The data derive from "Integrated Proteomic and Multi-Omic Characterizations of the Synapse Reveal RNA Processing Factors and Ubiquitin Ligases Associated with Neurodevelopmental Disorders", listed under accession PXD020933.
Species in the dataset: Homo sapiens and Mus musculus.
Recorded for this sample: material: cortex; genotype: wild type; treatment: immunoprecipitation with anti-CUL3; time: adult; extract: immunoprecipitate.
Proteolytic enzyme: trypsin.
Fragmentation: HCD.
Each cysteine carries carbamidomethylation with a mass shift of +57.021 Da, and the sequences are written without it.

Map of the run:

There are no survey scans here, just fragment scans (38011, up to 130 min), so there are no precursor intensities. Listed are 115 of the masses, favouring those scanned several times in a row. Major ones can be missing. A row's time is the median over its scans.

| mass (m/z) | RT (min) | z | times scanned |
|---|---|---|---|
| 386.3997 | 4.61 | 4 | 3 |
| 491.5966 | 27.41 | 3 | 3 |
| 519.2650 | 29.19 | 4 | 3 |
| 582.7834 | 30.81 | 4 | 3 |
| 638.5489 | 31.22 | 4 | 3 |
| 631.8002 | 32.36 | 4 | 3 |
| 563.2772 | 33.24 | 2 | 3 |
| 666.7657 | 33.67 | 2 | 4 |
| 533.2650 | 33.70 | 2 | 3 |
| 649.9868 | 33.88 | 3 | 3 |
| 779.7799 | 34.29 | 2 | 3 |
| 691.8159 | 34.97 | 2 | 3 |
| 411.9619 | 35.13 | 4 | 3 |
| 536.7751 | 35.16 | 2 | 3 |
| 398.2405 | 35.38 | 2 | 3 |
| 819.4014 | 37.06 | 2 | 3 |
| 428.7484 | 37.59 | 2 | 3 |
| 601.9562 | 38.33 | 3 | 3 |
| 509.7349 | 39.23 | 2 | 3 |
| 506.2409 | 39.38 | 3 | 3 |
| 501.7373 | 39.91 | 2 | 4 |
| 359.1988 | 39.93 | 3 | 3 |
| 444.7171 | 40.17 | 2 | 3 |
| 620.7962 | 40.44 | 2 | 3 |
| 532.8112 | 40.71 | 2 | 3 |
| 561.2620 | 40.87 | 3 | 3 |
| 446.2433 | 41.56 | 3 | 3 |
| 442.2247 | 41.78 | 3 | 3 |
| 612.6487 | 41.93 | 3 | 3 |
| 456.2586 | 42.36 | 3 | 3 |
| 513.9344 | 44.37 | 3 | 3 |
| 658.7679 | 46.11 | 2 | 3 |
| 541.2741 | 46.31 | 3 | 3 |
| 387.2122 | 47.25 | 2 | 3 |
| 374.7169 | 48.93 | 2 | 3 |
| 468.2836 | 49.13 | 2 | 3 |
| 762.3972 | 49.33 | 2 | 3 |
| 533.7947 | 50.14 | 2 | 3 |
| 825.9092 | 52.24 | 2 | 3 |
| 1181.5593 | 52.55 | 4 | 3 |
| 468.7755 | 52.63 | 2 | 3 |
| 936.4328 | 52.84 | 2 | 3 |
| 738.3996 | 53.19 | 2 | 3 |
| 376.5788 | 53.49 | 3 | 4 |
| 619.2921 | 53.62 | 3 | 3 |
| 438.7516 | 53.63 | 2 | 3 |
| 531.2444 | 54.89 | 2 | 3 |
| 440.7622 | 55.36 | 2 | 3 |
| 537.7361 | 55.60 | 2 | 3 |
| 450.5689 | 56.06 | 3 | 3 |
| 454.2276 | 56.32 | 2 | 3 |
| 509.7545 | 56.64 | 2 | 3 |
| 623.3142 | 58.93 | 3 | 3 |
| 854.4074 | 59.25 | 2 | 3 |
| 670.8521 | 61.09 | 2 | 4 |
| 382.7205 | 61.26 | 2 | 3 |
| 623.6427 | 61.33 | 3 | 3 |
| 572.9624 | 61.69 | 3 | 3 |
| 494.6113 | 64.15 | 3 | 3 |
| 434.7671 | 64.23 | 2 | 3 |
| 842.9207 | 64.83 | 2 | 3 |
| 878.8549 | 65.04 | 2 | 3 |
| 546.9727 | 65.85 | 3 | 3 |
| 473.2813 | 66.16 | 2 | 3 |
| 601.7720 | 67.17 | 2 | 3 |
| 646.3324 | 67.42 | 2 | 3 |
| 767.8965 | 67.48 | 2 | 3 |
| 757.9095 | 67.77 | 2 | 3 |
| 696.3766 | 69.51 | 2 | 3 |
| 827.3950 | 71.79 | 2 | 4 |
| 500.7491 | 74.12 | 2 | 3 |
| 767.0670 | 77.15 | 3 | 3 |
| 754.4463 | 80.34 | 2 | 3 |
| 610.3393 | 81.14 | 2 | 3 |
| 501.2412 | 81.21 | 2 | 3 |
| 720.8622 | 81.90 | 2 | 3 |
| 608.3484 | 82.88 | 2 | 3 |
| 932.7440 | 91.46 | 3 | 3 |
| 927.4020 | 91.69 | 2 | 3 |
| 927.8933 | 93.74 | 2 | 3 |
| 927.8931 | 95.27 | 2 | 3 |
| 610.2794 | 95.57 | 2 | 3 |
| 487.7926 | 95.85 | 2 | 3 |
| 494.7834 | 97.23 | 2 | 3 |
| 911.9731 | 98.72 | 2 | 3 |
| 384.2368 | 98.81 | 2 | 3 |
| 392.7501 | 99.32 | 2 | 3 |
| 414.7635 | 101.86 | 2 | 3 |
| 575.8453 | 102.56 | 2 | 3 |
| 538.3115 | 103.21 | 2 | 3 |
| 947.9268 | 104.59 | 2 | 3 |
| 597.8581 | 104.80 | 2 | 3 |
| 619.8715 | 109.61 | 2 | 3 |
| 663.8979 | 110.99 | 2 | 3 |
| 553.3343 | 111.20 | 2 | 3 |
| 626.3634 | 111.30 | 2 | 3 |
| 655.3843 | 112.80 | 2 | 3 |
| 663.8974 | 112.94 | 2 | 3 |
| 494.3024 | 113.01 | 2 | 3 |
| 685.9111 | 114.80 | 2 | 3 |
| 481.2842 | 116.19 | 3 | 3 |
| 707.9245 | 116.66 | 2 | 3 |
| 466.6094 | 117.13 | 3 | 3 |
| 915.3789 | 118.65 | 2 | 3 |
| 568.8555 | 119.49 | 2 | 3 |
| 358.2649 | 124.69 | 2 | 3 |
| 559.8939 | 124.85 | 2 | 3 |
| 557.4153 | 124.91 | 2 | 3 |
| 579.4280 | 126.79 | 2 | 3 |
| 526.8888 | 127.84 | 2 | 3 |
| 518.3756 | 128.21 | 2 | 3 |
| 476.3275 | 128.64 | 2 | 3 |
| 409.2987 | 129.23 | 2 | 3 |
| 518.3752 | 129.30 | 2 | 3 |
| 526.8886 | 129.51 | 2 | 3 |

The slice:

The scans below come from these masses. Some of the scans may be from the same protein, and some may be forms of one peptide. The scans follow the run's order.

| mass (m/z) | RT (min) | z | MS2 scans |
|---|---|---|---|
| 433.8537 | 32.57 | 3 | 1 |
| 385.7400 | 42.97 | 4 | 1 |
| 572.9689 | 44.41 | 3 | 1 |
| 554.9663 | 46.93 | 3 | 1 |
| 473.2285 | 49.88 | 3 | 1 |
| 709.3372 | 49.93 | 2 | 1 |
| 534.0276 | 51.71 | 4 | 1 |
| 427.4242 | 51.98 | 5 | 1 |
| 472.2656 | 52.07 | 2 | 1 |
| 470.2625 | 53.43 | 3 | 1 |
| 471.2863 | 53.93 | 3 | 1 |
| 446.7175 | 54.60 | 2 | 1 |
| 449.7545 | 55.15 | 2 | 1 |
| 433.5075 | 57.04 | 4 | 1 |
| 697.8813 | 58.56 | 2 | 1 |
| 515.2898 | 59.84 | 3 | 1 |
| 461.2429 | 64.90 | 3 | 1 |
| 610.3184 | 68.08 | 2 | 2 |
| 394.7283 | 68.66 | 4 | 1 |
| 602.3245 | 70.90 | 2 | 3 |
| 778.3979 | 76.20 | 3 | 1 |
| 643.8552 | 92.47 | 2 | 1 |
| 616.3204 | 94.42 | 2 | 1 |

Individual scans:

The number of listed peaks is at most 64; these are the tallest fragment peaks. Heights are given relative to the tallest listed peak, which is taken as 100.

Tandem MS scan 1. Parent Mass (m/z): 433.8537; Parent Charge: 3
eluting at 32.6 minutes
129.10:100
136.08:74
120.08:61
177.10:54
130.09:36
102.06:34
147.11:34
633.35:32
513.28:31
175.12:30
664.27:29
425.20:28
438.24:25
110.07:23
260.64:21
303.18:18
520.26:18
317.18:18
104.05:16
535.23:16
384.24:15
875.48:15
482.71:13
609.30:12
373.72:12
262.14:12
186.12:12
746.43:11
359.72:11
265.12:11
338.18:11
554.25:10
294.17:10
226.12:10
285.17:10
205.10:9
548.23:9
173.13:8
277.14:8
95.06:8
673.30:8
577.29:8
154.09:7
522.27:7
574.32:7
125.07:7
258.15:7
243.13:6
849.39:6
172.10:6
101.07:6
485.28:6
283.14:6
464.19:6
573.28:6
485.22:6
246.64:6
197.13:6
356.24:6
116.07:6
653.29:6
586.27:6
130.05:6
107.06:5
Peak labels: 102.06 = E immonium, 104.05 = M immonium, 120.08 = F immonium, 175.12 = y(1), 177.10 = a(2), 205.10 = b(2), 425.20 = y(7)^2+, 464.19 = y(3), 482.71 = y(8)^2+, 535.23 = y(4), 548.23 = y(9)^2+, 664.27 = y(5), 849.39 = y(7)
Proposed peptide: GFMDGKQ[+0.9840]ACER
How sure: confident, 99%
Could also be: -

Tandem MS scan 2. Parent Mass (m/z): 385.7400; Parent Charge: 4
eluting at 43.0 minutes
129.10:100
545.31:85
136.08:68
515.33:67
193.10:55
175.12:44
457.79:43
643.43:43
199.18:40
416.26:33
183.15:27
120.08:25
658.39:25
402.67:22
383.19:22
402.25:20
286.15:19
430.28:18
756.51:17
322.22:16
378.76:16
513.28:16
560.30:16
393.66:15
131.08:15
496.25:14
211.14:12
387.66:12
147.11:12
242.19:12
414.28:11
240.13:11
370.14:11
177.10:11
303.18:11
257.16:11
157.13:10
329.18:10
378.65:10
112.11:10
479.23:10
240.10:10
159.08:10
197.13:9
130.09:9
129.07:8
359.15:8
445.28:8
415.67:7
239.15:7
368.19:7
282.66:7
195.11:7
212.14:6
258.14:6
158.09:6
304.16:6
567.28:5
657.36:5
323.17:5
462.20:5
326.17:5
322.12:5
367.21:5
Peak labels: 158.09 = y(1)-NH3, 175.12 = y(1), 239.15 = b(2)-H2O, 240.13 = b(2)-NH3, 257.16 = b(2), 286.15 = y(2)-NH3, 303.18 = y(2), 322.22 = y(5)^2+, 329.18 = int QLS, 367.21 = b(3)-H2O, 368.19 = b(3)-NH3, 378.76 = y(6)^2+, 414.28 = y(7)^2+, 416.26 = y(3), 457.79 = y(8)^2+, 496.25 = b(4)-NH3, 513.28 = b(4), 515.33 = y(4), 643.43 = y(5), 756.51 = y(6)
Proposed peptide: KQQQLSALKVLQR
How sure: confident, 99%
Could also be: -

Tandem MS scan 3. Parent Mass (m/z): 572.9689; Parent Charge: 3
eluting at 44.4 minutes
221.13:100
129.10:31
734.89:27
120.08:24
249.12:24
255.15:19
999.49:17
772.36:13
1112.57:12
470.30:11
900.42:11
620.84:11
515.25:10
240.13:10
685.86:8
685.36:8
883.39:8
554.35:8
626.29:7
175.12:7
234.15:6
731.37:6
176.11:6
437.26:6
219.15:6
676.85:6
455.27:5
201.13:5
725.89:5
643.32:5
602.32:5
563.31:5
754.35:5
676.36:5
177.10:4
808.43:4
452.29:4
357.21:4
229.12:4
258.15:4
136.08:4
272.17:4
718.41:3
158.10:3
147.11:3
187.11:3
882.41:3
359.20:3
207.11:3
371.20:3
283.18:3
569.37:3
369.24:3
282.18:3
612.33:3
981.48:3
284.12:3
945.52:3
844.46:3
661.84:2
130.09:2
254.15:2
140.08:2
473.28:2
Peak labels: 120.08 = F immonium, 129.10 = y(1)-H2O, 130.09 = y(1)-NH3, 147.11 = y(1), 177.10 = y(3)-H2O^2+, 201.13 = int VE-CO, 221.13 = a(2), 229.12 = int VE, 234.15 = y(2), 240.13 = int EK-H2O, 249.12 = b(2), 258.15 = int EK, 357.21 = int VEK, 371.20 = y(3), 470.30 = int VEKL, 473.28 = b(8)^2+, 515.25 = y(5), 612.33 = y(11)-NH3^2+, 620.84 = y(11)^2+, 626.29 = y(6)-NH3, 643.32 = y(6), 676.36 = y(12)-H2O^2+, 676.85 = y(12)-NH3^2+, 685.36 = y(12)^2+, 685.86 = y(12)^2+ M+1, 718.41 = b(6), 725.89 = y(13)-H2O^2+, 734.89 = y(13)^2+, 754.35 = y(7)-H2O, 772.36 = y(7), 808.43 = y(14)^2+, 882.41 = y(8)-H2O, 883.39 = y(8)-NH3, 900.42 = y(8), 981.48 = y(9)-H2O, 999.49 = y(9), 1112.57 = y(10)
Proposed peptide: TFVEKLVQEQGSHSK
How sure: confident, 99%
Could also be: -

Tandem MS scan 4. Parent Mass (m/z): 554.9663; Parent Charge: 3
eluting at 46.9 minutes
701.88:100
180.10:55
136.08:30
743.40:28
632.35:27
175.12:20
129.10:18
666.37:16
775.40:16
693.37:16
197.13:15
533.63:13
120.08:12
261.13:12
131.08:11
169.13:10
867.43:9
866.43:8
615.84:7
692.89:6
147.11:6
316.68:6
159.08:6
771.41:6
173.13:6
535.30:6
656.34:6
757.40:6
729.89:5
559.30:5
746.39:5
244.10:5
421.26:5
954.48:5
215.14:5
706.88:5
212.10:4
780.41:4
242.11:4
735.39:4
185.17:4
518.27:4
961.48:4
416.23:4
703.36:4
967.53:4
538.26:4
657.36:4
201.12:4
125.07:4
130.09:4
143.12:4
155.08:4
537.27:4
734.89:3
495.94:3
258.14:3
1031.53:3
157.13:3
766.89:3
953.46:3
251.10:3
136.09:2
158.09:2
Peak labels: 120.08 = F immonium, 158.09 = y(1)-NH3, 175.12 = y(1), 197.13 = b(2)-CH4SO, 212.10 = int NP, 215.14 = int TL, 261.13 = b(2), 316.68 = y(5)^2+, 421.26 = y(3), 518.27 = y(4)-NH3, 533.63 = precursor-CH4SO^3+, 535.30 = y(4), 559.30 = y(9)^2+, 615.84 = y(10)^2+, 632.35 = y(5), 657.36 = y(11)-H2O^2+, 666.37 = y(11)^2+, 692.89 = y(12)-H2O^2+, 693.37 = y(12)-NH3^2+, 701.88 = y(12)^2+, 743.40 = y(13)-CH4SO^2+, 746.39 = y(6), 766.89 = y(13)-NH3^2+, 775.40 = y(13)^2+, 961.48 = y(8), 967.53 = b(9)-CH4SO, 1031.53 = b(9)
Proposed peptide: LM[+15.9949]ATLRNTNPNFVR
How sure: confident, 99%
Could also be: -

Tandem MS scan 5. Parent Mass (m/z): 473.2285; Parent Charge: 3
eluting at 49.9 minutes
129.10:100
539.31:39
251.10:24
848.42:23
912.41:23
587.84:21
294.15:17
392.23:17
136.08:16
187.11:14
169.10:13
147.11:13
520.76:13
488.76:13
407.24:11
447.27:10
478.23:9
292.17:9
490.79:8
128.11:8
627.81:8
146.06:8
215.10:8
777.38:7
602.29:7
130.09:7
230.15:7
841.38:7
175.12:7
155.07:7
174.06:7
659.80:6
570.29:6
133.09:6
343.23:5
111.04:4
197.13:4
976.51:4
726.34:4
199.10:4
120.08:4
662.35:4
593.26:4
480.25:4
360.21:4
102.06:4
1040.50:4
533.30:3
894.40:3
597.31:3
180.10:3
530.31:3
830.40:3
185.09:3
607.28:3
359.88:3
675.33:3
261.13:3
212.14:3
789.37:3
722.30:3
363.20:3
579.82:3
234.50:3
Peak labels: 102.06 = E immonium, 129.10 = y(1)-H2O, 130.09 = y(1)-NH3, 136.08 = Y immonium, 147.11 = y(1), 187.11 = a(2), 215.10 = b(2), 230.15 = y(2)-CH4SO, 294.15 = y(2), 343.23 = y(3)-CH4SO, 363.20 = int YKA, 407.24 = y(3), 478.23 = int DYKA, 488.76 = y(8)-CH4SO^2+, 520.76 = y(8)^2+, 570.29 = y(9)-CH4SO^2+, 597.31 = y(4), 602.29 = y(9)^2+, 627.81 = y(10)-CH4SO^2+, 659.80 = y(10)^2+, 662.35 = y(5)-CH4SO, 726.34 = y(5), 777.38 = y(6)-CH4SO, 841.38 = y(6), 848.42 = y(7)-CH4SO, 894.40 = y(7)-H2O, 912.41 = y(7), 976.51 = y(8)-CH4SO, 1040.50 = y(8)
Proposed peptide: VDYKADEW[+3.9949]LM[+15.9949]K
How sure: fairly confident, 90%
Could also be: -

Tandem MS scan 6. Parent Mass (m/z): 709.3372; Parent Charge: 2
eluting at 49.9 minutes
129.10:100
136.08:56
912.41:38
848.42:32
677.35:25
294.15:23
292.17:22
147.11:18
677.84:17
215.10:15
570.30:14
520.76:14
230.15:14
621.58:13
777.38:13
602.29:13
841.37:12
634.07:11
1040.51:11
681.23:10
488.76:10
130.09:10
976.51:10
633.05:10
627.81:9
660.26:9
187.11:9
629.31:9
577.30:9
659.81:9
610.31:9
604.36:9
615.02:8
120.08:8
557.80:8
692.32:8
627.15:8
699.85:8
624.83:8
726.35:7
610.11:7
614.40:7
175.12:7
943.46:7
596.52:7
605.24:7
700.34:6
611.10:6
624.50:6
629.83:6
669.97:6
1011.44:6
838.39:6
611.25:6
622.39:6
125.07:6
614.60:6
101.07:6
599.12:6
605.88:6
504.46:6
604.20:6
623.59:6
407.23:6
The same neutral mass as scan 5, at another charge and at about the same time. Recurring here: scan 5's y(3), y(5), y(6), y(7), y(8), y(8)^2+, y(9)^2+ and y(10)^2+.
Peak labels: 129.10 = y(1)-H2O, 130.09 = y(1)-NH3, 136.08 = Y immonium, 147.11 = y(1), 187.11 = a(2), 215.10 = b(2), 230.15 = y(2)-CH4SO, 294.15 = y(2), 407.23 = y(3), 488.76 = y(8)-CH4SO^2+, 520.76 = y(8)^2+, 570.30 = y(9)-CH4SO^2+, 577.30 = b(5), 602.29 = y(9)^2+, 627.81 = y(10)-CH4SO^2+, 659.81 = y(10)^2+, 692.32 = b(6), 700.34 = precursor-H2O^2+, 726.35 = y(5), 777.38 = y(6)-CH4SO, 841.37 = y(6), 848.42 = y(7)-CH4SO, 912.41 = y(7), 976.51 = y(8)-CH4SO, 1011.44 = b(8), 1040.51 = y(8)
Proposed peptide: VDYKADEW[+3.9949]LM[+15.9949]K
How sure: fairly confident, 90%
Could also be: -

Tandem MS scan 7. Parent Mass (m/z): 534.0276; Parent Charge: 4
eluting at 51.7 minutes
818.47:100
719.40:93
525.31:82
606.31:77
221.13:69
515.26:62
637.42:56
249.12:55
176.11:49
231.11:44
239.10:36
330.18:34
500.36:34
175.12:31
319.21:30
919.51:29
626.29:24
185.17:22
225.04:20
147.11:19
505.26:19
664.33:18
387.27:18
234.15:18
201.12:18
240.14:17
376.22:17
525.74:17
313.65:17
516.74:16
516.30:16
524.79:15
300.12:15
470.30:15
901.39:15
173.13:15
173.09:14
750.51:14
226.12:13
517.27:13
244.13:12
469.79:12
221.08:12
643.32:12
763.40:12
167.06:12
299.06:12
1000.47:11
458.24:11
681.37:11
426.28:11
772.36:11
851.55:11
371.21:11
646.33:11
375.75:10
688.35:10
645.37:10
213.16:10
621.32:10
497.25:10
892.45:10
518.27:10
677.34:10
Compared with scan 3, this peptide measures about 416.20 Da heavier. Recurring here: scan 3's y(1), y(2), y(3), y(5), y(6) and y(7). Moved by the same mass, divided by the ion's charge: scan 3's b(8)^2+ to 681.37 (b(12)^2+ here).
Peak labels: 147.11 = y(1), 173.09 = b(2), 234.15 = y(2), 249.12 = y(5)-H2O^2+, 313.65 = y(6)-NH3^2+, 371.21 = y(3), 458.24 = y(4), 470.30 = int VEKL, 497.25 = y(5)-H2O, 515.26 = y(5), 621.32 = y(11)^2+, 626.29 = y(6)-NH3, 643.32 = y(6), 646.33 = b(6)-H2O, 664.33 = b(6), 677.34 = y(12)-NH3^2+, 681.37 = b(12)^2+, 763.40 = b(7), 772.36 = y(7), 892.45 = b(8), 901.39 = y(8), 1000.47 = y(9)
Proposed peptide: ATDKTFVEKLVQ[+0.9840]EQGSHSK
How sure: confident, 99%
Could also be: -

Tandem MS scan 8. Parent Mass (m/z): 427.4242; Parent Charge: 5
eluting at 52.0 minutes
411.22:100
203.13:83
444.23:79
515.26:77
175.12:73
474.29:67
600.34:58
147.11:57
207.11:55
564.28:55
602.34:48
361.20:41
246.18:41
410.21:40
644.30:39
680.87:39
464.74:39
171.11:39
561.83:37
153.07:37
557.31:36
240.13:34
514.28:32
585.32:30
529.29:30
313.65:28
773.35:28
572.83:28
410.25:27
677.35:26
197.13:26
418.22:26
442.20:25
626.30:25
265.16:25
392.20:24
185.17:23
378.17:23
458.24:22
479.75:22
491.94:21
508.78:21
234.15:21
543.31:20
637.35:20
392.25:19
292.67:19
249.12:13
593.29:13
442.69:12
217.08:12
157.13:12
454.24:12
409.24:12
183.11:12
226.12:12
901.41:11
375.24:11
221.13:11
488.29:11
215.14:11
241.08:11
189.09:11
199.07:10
The same neutral mass as scan 7, in a different charge state and at about the same time. A modification may sit on another residue here, which would move the fragments between the two sites. The peaks in common include that scan's y(1), y(2), y(4), y(5) and y(8).
Peak labels: 147.11 = y(1), 234.15 = y(2), 249.12 = y(5)-H2O^2+, 313.65 = y(6)-H2O^2+, 378.17 = y(7)-H2O^2+, 442.20 = y(8)-H2O^2+, 442.69 = y(8)-NH3^2+, 458.24 = y(4), 515.26 = y(5), 626.30 = y(6)-H2O, 644.30 = y(6), 773.35 = y(7), 901.41 = y(8)
Proposed peptide: ATDKTFVEKLVQEQ[+0.9840]GSHSK
How sure: fairly confident, 90%
Could also be: -

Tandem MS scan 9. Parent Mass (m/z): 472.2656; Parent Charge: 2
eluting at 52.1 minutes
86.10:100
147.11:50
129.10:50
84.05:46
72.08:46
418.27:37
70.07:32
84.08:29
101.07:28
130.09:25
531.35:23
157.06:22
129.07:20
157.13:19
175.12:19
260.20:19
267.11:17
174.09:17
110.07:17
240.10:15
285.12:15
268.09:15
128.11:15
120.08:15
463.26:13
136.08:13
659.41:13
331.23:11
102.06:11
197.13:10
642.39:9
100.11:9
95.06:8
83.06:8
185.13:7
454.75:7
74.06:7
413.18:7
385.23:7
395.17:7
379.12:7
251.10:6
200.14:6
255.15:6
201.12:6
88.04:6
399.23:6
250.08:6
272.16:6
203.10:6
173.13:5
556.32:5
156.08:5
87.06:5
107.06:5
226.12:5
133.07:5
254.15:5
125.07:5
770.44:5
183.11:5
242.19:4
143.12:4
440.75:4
Peak labels: 84.05 = Q-NH3 immonium, 84.08 = K-NH3 immonium, 86.10 = L/I immonium, 101.07 = Q immonium, 129.07 = a(1), 129.10 = y(1)-H2O, 130.09 = y(1)-NH3, 147.11 = y(1), 157.06 = b(1), 157.13 = int AL-CO, 185.13 = int AL, 201.12 = y(4)-NH3^2+, 242.19 = y(2)-H2O, 254.15 = int LSA-H2O, 260.20 = y(2), 267.11 = b(2)-H2O, 268.09 = b(2)-NH3, 272.16 = int LSA, 285.12 = b(2), 331.23 = y(3), 385.23 = y(7)-H2O^2+, 395.17 = b(3)-H2O, 413.18 = b(3), 418.27 = y(4), 463.26 = precursor-H2O^2+, 531.35 = y(5), 642.39 = y(6)-NH3, 659.41 = y(6), 770.44 = y(7)-NH3
Proposed peptide: [+27.9949]-QQQLSALK
How sure: fairly confident, 90%
Could also be: -

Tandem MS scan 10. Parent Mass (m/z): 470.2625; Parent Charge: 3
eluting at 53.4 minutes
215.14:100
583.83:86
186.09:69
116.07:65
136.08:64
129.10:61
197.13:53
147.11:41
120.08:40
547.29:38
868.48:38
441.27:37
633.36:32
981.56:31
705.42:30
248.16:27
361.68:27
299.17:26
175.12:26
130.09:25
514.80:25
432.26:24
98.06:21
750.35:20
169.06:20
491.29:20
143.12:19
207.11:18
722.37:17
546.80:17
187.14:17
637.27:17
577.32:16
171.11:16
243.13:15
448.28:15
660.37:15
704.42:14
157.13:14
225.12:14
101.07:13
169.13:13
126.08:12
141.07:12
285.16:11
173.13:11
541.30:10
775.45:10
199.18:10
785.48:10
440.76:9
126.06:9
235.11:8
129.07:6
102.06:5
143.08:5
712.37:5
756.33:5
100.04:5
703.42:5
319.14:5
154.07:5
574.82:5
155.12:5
Peak labels: 101.07 = Q immonium, 102.06 = E immonium, 116.07 = a(1), 129.10 = y(1)-H2O, 130.09 = y(1)-NH3, 136.08 = Y immonium, 147.11 = y(1), 186.09 = int GQ, 215.14 = a(2), 225.12 = b(2)-H2O, 243.13 = b(2), 248.16 = y(2), 285.16 = int VGQ, 299.17 = int GQL, 448.28 = y(4), 491.29 = y(8)^2+, 541.30 = b(5), 546.80 = y(9)-NH3^2+, 574.82 = y(10)-H2O^2+, 577.32 = y(5), 583.83 = y(10)^2+, 633.36 = y(11)^2+, 705.42 = y(6), 868.48 = y(7), 981.56 = y(8)
Proposed peptide: [+42.0106]-TVGQLYKESLTK
How sure: leaning, 75%
Could also be: -

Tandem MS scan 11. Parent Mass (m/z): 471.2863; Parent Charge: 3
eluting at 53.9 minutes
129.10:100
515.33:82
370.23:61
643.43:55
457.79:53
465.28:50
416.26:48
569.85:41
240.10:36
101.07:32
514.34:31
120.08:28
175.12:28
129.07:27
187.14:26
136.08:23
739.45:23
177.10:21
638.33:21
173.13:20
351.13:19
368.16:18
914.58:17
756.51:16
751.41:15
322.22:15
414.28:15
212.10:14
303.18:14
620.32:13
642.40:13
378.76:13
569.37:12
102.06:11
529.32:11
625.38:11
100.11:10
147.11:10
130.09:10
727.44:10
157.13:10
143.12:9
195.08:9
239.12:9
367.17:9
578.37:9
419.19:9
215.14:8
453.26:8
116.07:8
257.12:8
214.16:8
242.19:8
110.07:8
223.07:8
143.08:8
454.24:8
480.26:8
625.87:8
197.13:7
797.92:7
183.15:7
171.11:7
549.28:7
Relative to scan 2, this peptide measures about 128.09 Da lighter. The peaks in common include scan 2's y(3), y(4), y(5), y(5)^2+, y(6), y(6)^2+, y(7)^2+ and y(8)^2+.
Peak labels: 101.07 = a(1), 175.12 = y(1), 239.12 = b(2)-H2O, 240.10 = b(2)-NH3, 242.19 = int LK, 257.12 = b(2), 303.18 = y(2), 322.22 = y(5)^2+, 367.17 = b(3)-H2O, 368.16 = b(3)-NH3, 378.76 = y(6)^2+, 414.28 = y(7)^2+, 416.26 = y(3), 457.79 = y(8)^2+, 465.28 = precursor-H2O^3+, 480.26 = b(4)-H2O, 514.34 = y(9)^2+, 515.33 = y(4), 569.37 = y(10)-H2O^2+, 569.85 = y(10)-NH3^2+, 578.37 = y(10)^2+, 638.33 = b(6)-H2O, 642.40 = y(11)^2+, 643.43 = y(5), 751.41 = b(7)-H2O, 756.51 = y(6), 914.58 = y(8)
Proposed peptide: QQQLSALKVLQR
How sure: confident, 99%
Could also be: -

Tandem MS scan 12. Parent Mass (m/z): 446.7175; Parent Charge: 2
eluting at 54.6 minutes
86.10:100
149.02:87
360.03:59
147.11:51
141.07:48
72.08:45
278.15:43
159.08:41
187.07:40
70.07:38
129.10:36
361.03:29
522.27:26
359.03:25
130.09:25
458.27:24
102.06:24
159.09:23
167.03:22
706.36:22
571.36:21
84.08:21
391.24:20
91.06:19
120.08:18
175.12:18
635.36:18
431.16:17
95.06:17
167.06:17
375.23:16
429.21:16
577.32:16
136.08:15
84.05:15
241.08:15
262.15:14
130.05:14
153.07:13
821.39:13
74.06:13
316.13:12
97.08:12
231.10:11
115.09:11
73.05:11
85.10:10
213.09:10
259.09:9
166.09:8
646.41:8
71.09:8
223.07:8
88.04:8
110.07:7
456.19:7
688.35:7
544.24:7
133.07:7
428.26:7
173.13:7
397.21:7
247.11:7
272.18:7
Peak labels: 84.05 = E-H2O immonium, 84.08 = K-NH3 immonium, 86.10 = L/I immonium, 88.04 = D immonium, 102.06 = E immonium, 129.10 = y(1)-H2O, 130.09 = y(1)-NH3, 147.11 = y(1), 159.08 = a(2), 159.09 = W immonium, 187.07 = b(2), 278.15 = y(2), 391.24 = y(3), 431.16 = int DEW, 544.24 = int DEWL, 577.32 = y(4), 688.35 = y(5)-H2O, 706.36 = y(5), 821.39 = y(6)
Proposed peptide: ADEWLMK
How sure: confident, 99%
Could also be: -

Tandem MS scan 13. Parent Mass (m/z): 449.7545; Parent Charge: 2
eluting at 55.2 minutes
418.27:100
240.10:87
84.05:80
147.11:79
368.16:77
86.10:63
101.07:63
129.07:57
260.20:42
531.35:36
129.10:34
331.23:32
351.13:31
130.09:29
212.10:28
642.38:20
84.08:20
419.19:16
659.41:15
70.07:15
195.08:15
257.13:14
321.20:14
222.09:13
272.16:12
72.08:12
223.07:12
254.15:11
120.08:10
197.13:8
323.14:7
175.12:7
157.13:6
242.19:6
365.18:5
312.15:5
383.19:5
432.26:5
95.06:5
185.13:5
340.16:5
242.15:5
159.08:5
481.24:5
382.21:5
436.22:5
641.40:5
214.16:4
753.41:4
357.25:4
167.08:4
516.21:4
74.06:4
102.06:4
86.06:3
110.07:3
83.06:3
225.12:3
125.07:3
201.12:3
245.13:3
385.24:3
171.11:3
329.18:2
Compared with scan 9, the neutral mass is about 45.02 Da lighter. Recurring here: that scan's y(1), y(2), y(3), y(4), y(5) and y(6). Shifted by that mass: scan 9's b(2) to 240.10, b(3) to 368.16.
Peak labels: 84.05 = a(1), 84.08 = K-NH3 immonium, 86.10 = L/I immonium, 101.07 = Q immonium, 129.10 = y(1)-H2O, 130.09 = y(1)-NH3, 147.11 = y(1), 157.13 = int AL-CO, 159.08 = int SA, 185.13 = int AL, 201.12 = y(4)-NH3^2+, 212.10 = a(2), 214.16 = int QL-CO, 222.09 = b(2)-H2O, 223.07 = b(2)-NH3, 240.10 = b(2), 242.15 = int QL, 242.19 = y(2)-H2O, 254.15 = int LSA-H2O, 257.13 = int QQ, 260.20 = y(2), 272.16 = int LSA, 321.20 = y(6)-H2O^2+, 329.18 = int QLS, 331.23 = y(3), 340.16 = a(3), 351.13 = b(3)-NH3, 368.16 = b(3), 385.24 = int LSAL, 418.27 = y(4), 481.24 = b(4), 531.35 = y(5), 641.40 = y(6)-H2O, 642.38 = y(6)-NH3, 659.41 = y(6)
Proposed peptide: [-17.0265]-QQQLSALK
How sure: confident, 99%
Could also be: -

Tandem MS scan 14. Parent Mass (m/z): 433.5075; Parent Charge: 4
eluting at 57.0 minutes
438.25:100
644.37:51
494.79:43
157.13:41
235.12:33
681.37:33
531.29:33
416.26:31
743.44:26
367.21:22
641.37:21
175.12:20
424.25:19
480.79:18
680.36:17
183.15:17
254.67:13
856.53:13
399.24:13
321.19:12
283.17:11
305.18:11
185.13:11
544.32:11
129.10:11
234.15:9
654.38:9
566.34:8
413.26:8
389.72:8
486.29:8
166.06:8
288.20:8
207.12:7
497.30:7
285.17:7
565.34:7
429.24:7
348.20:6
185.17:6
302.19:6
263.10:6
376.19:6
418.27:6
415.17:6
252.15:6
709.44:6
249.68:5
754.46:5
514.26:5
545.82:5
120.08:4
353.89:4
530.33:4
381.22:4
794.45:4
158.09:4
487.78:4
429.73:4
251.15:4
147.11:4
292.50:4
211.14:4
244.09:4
Peak labels: 158.09 = y(1)-NH3, 175.12 = y(1), 207.12 = int PH-CO, 235.12 = int PH, 244.09 = int DQ, 251.15 = int HL, 254.67 = b(5)-H2O^2+, 285.17 = b(3), 288.20 = y(2), 292.50 = b(8)^3+, 321.19 = b(6)^2+, 348.20 = int PHL, 399.24 = y(3)-NH3, 413.26 = b(4), 416.26 = y(3), 429.73 = b(8)-NH3^2+, 438.25 = b(8)^2+, 494.79 = b(9)^2+, 497.30 = y(8)^2+, 514.26 = y(4)-NH3, 531.29 = y(4), 544.32 = b(10)^2+, 545.82 = y(9)^2+, 641.37 = b(6), 644.37 = y(5), 743.44 = y(6), 856.53 = y(7)
Proposed peptide: RAGKLDPHLVLDQLR
How sure: confident, 99%
Could also be: -
Likely interfering peptide: ALDFIASK (2+), giving 147.11 = y(1), 185.13 = b(2), 234.15 = y(2), 305.18 = y(3), 418.27 = y(4), 565.34 = y(5), 680.36 = y(6)

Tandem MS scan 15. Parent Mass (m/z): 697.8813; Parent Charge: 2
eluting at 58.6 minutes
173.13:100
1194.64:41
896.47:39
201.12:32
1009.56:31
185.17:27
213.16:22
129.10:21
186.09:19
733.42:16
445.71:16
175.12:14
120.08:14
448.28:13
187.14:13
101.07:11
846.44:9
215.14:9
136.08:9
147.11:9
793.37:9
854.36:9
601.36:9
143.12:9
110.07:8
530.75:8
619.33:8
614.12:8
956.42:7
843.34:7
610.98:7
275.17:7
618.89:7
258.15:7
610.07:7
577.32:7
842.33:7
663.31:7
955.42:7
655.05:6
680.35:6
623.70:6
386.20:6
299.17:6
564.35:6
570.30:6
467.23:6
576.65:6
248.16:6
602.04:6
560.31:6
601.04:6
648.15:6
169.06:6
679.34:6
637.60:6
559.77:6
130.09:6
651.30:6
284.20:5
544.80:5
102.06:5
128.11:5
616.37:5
Peak labels: 101.07 = Q immonium, 102.06 = E immonium, 129.10 = y(1)-H2O, 130.09 = y(1)-NH3, 136.08 = Y immonium, 147.11 = y(1), 173.13 = a(2), 186.09 = int GQ, 187.14 = int LT-CO, 201.12 = b(2), 215.14 = int LT, 248.16 = y(2), 258.15 = b(3), 299.17 = int GQL, 386.20 = b(4), 448.28 = y(4), 560.31 = y(9)-H2O^2+, 577.32 = y(5), 896.47 = y(7), 1009.56 = y(8), 1194.64 = y(10)
Proposed peptide: TVGQLYK[+27.9949]ESLTK
How sure: fairly confident, 90%
Could also be: -

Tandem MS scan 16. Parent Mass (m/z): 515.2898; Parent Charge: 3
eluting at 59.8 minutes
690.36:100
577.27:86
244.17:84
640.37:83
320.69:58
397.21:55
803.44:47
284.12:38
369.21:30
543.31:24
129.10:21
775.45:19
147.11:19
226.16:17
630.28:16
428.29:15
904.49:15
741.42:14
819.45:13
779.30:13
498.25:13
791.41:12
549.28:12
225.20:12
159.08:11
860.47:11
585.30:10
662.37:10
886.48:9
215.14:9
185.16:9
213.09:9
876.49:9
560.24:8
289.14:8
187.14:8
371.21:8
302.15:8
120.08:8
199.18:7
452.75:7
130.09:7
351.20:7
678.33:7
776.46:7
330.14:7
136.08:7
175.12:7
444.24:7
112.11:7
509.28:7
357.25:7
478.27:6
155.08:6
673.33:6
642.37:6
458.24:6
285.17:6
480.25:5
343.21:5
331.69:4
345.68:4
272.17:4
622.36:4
Peak labels: 129.10 = y(1)-H2O, 130.09 = y(1)-NH3, 136.08 = Y immonium, 147.11 = y(1), 187.14 = int LT-CO, 213.09 = int PN[+0.9840], 215.14 = int LT, 226.16 = y(2)-H2O, 244.17 = y(2), 284.12 = int PN[+0.9840]A, 285.17 = b(2), 289.14 = b(4)^2+, 320.69 = y(6)^2+, 345.68 = b(5)^2+, 357.25 = y(3), 371.21 = y(7)^2+, 397.21 = int PN[+0.9840]AI, 428.29 = y(4), 444.24 = b(7)-NH3^2+, 452.75 = b(7)^2+, 509.28 = precursor-H2O^3+, 543.31 = y(5), 549.28 = a(4), 560.24 = b(4)-NH3, 577.27 = b(4), 585.30 = b(10)-H2O^2+, 640.37 = y(6), 662.37 = a(5), 673.33 = b(5)-NH3, 690.36 = b(5), 741.42 = y(7), 775.45 = a(6), 803.44 = b(6), 876.49 = a(7), 886.48 = b(7)-H2O, 904.49 = b(7)
Proposed peptide: QRYEILTPN[+0.9840]AIPK
How sure: confident, 99%
Could also be: -

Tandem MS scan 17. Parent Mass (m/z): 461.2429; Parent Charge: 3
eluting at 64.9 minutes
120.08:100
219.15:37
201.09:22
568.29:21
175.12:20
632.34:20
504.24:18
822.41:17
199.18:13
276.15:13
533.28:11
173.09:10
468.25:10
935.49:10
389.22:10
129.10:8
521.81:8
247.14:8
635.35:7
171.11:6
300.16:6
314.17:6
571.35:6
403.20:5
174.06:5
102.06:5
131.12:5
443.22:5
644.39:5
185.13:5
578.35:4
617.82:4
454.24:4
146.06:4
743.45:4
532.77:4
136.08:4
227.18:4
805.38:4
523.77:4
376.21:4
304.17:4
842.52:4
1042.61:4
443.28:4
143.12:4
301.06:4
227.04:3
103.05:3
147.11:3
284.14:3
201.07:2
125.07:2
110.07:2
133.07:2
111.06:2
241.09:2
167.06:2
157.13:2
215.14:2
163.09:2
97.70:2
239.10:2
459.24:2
Peak labels: 102.06 = E immonium, 120.08 = F immonium, 143.12 = int VA-CO, 171.11 = int VA, 173.09 = int AE-CO, 175.12 = y(1), 201.09 = int AE, 219.15 = a(2), 247.14 = b(2), 300.16 = int VAE, 304.17 = int LW[+3.9949], 314.17 = int AEL, 389.22 = y(3), 403.20 = y(6)-NH3^2+, 459.24 = y(7)-H2O^2+, 468.25 = y(7)^2+, 504.24 = y(4), 523.77 = y(8)-H2O^2+, 532.77 = y(8)^2+, 568.29 = y(9)^2+, 617.82 = y(10)^2+, 632.34 = y(5), 805.38 = y(6)-NH3, 822.41 = y(6), 935.49 = y(7)
Proposed peptide: FVAELW[+3.9949]KDVDR
How sure: fairly confident, 90%
Could also be: -

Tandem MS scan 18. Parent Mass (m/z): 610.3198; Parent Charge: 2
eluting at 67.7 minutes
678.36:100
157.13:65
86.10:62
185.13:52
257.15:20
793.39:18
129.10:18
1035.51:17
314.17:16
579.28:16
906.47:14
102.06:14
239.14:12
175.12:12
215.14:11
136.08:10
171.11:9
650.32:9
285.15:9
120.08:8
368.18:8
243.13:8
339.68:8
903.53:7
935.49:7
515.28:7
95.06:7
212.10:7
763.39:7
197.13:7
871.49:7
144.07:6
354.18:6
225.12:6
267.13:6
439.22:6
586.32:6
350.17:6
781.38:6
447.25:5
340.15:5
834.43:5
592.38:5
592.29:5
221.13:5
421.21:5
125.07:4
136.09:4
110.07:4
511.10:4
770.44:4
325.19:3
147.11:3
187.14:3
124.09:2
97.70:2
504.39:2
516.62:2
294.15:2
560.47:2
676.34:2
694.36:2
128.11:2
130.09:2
Peak labels: 86.10 = L/I immonium, 102.06 = E immonium, 136.08 = Y immonium, 157.13 = a(2), 175.12 = y(1), 185.13 = b(2), 215.14 = int LE-CO, 225.12 = int LE-H2O, 243.13 = int LE, 314.17 = b(3), 339.68 = y(5)^2+, 678.36 = y(5), 793.39 = y(6), 906.47 = y(7), 1035.51 = y(8)
Proposed peptide: ALELDP[+15.9949]NLYR
How sure: tentative, 50%
Could also be: -

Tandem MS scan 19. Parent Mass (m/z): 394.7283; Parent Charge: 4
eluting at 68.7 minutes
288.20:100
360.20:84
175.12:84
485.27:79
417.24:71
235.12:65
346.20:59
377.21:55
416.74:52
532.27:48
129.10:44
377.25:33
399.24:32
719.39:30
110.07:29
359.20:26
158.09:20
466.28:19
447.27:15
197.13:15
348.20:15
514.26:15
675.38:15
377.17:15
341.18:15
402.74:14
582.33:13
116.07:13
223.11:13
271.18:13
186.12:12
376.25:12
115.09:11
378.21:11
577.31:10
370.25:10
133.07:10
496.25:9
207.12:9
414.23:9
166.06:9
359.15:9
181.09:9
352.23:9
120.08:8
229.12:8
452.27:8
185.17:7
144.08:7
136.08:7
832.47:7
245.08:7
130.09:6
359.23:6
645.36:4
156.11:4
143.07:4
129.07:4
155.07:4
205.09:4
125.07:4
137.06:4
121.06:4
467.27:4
Peak labels: 110.07 = H immonium, 129.07 = b(2), 158.09 = y(1)-NH3, 175.12 = y(1), 186.12 = int GK, 207.12 = int PH-CO, 229.12 = int LD, 235.12 = int PH, 245.08 = int DQ[+0.9840], 271.18 = y(2)-NH3, 288.20 = y(2), 348.20 = int PHL, 352.23 = b(4)-H2O, 360.20 = b(7)^2+, 370.25 = b(4), 399.24 = y(3)-H2O, 414.23 = int GKLD, 416.74 = b(8)^2+, 417.24 = y(3), 447.27 = int PHLV, 466.28 = b(9)^2+, 467.27 = b(5)-H2O, 485.27 = b(5), 514.26 = y(4)-H2O, 532.27 = y(4), 582.33 = b(6), 645.36 = y(5), 675.38 = int PHLVLD, 719.39 = b(7), 832.47 = b(8)
Proposed peptide: AGKLDPHLVLDQ[+0.9840]LR
How sure: confident, 99%
Could also be: -

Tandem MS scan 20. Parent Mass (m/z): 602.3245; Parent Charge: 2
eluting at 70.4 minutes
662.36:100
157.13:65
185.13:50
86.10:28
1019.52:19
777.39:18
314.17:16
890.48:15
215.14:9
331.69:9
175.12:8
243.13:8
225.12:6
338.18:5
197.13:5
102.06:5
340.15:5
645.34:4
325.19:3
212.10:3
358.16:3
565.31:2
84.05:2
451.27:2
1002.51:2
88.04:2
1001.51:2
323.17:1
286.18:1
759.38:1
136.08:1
Peak labels: 84.05 = E-H2O immonium, 86.10 = L/I immonium, 88.04 = D immonium, 102.06 = E immonium, 136.08 = Y immonium, 157.13 = a(2), 175.12 = y(1), 185.13 = b(2), 212.10 = int PN, 215.14 = int LE-CO, 225.12 = int LE-H2O, 243.13 = int LE, 286.18 = a(3), 314.17 = b(3), 323.17 = y(5)-NH3^2+, 325.19 = int PNL, 331.69 = y(5)^2+, 338.18 = y(2), 340.15 = int ELD-H2O, 358.16 = int ELD, 451.27 = y(3), 565.31 = y(4), 645.34 = y(5)-NH3, 662.36 = y(5), 759.38 = y(6)-H2O, 777.39 = y(6), 890.48 = y(7), 1001.51 = y(8)-H2O, 1002.51 = y(8)-H2O M+1, 1019.52 = y(8)
Proposed peptide: ALELDPNLYR
How sure: confident, 99%
Could also be: -

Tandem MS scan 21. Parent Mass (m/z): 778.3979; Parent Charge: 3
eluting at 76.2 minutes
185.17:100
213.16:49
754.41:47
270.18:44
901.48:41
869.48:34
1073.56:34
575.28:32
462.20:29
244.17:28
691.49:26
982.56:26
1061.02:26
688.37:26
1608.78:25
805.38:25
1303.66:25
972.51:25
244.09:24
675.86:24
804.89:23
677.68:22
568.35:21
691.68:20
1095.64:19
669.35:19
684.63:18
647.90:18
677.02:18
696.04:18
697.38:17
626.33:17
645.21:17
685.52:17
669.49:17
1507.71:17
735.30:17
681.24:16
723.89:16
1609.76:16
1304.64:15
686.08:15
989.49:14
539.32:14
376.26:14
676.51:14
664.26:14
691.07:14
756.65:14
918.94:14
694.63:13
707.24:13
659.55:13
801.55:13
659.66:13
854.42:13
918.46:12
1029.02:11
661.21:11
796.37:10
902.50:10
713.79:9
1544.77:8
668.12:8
Peak labels: 185.17 = a(2), 213.16 = b(2), 270.18 = b(3), 376.26 = y(3), 539.32 = y(4), 697.38 = y(6), 754.41 = y(7), 796.37 = y(15)-NH3^2+, 804.89 = y(15)^2+, 854.42 = y(16)^2+, 901.48 = y(8), 918.46 = y(17)^2+, 972.51 = y(9), 1061.02 = y(20)^2+, 1073.56 = y(10), 1303.66 = y(12), 1507.71 = y(14), 1544.77 = y(15)-CH4SO
Proposed peptide: IVGLDQVTGM[+15.9949]TETAFGSAYKTK
How sure: confident, 99%
Could also be: -

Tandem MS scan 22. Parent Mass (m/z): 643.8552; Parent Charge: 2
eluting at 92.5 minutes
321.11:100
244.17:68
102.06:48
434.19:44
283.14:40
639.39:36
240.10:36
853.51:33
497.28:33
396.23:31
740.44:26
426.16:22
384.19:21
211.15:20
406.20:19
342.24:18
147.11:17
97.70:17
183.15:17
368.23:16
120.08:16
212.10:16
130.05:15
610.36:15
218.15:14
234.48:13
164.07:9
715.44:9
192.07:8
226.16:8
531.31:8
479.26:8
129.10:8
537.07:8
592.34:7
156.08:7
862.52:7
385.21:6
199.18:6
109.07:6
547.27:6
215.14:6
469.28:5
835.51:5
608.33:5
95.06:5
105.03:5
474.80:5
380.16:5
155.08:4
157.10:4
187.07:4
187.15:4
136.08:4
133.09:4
Peak labels: 102.06 = E immonium, 129.10 = y(1)-H2O, 136.08 = Y immonium, 147.11 = y(1), 164.07 = a(1), 183.15 = int IP-CO, 187.15 = int LT-CO, 192.07 = b(1), 211.15 = int IP, 212.10 = int PN, 215.14 = int LT, 226.16 = y(2)-H2O, 244.17 = y(2), 283.14 = int PNA, 321.11 = b(2), 384.19 = int TPNA, 396.23 = int PNAI, 406.20 = a(3), 434.19 = b(3), 474.80 = y(9)-H2O^2+, 547.27 = b(4), 639.39 = y(6), 740.44 = y(7), 835.51 = y(8)-H2O, 853.51 = y(8)
Proposed peptide: [+27.9949]-YEILTPNAIPK
How sure: fairly confident, 90%
Could also be: -

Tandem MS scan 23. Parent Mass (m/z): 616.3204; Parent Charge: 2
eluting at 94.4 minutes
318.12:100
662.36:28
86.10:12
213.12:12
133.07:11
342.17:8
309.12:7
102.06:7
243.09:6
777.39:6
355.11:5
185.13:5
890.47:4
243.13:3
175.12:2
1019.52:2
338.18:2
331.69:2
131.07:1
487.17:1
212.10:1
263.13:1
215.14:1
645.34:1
Relative to scan 20, the neutral mass is about 27.99 Da heavier. The peaks in common include scan 20's y(1), y(2), y(5), y(5)^2+, y(6), y(7) and y(8). Moved by the same mass: that scan's b(2) to 213.12, b(3) to 342.17.
Peak labels: 86.10 = L/I immonium, 102.06 = E immonium, 175.12 = y(1), 185.13 = a(2), 213.12 = b(2), 331.69 = y(5)^2+, 338.18 = y(2), 342.17 = b(3), 645.34 = y(5)-NH3, 662.36 = y(5), 777.39 = y(6), 890.47 = y(7), 1019.52 = y(8)
Proposed peptide: [+27.9949]-ALELDPNLYR
How sure: fairly confident, 85%
Could also be: -

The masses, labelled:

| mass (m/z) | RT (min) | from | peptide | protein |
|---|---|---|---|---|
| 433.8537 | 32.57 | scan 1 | GFMDGKQ[+0.9840]ACER | Myh10 |
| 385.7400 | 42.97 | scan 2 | KQQQLSALKVLQR | Myh10 |
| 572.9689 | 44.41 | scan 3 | TFVEKLVQEQGSHSK | Myh10 |
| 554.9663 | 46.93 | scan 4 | LM[+15.9949]ATLRNTNPNFVR | Myh10 (or a close relative) |
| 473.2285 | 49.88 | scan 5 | VDYKADEW[+3.9949]LM[+15.9949]K | Myh10 (or a close relative) |
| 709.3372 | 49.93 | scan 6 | VDYKADEW[+3.9949]LM[+15.9949]K | Myh10 (or a close relative) |
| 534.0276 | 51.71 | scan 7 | ATDKTFVEKLVQ[+0.9840]EQGSHSK | Myh10 |
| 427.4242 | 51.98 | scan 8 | ATDKTFVEKLVQEQ[+0.9840]GSHSK | Myh10 |
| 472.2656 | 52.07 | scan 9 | [+27.9949]-QQQLSALK | Myh10 |
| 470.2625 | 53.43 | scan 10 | [+42.0106]-TVGQLYKESLTK (uncertain) | Myh10, if the peptide is right |
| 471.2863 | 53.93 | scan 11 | QQQLSALKVLQR | Myh10 |
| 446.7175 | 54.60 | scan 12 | ADEWLMK | Myh10 (or a close relative) |
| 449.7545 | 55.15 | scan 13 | [-17.0265]-QQQLSALK | Myh10 |
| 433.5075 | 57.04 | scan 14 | RAGKLDPHLVLDQLR | Myh10 |
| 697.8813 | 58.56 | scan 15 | TVGQLYK[+27.9949]ESLTK | Myh10 |
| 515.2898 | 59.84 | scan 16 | QRYEILTPN[+0.9840]AIPK | Myh10 (or a close relative) |
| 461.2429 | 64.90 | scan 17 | FVAELW[+3.9949]KDVDR | Myh10 |
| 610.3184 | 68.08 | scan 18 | ALELDP[+15.9949]NLYR (only a guess) | Myh10 (or a close relative), if the peptide is right |
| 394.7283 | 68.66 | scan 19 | AGKLDPHLVLDQ[+0.9840]LR | Myh10 (or a close relative) |
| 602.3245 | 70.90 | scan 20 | ALELDPNLYR | Myh10 (or a close relative) |
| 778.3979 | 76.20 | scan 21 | IVGLDQVTGM[+15.9949]TETAFGSAYKTK | Myh10 |
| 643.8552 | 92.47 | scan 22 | [+27.9949]-YEILTPNAIPK | Myh10 (or a close relative) |
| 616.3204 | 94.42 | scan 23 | [+27.9949]-ALELDPNLYR | Myh10 (or a close relative) |

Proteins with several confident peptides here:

- Scans 1, 2, 3, 4, 5, 6, 7, 8, 9, 11, 12, 13, 14, 15, 16, 17, 19, 20, 21, 22 and 23: 17 peptides of Myosin-10 (Myh10, Q61879). These scans cover residues 544-562, 584-594, 614-646, 652-677, 686-700, 726-749, 753-762 and 809-821 of its 1976 residues. 7 of the peptides could also come from a close relative. Scans 10 and 18 may belong here too.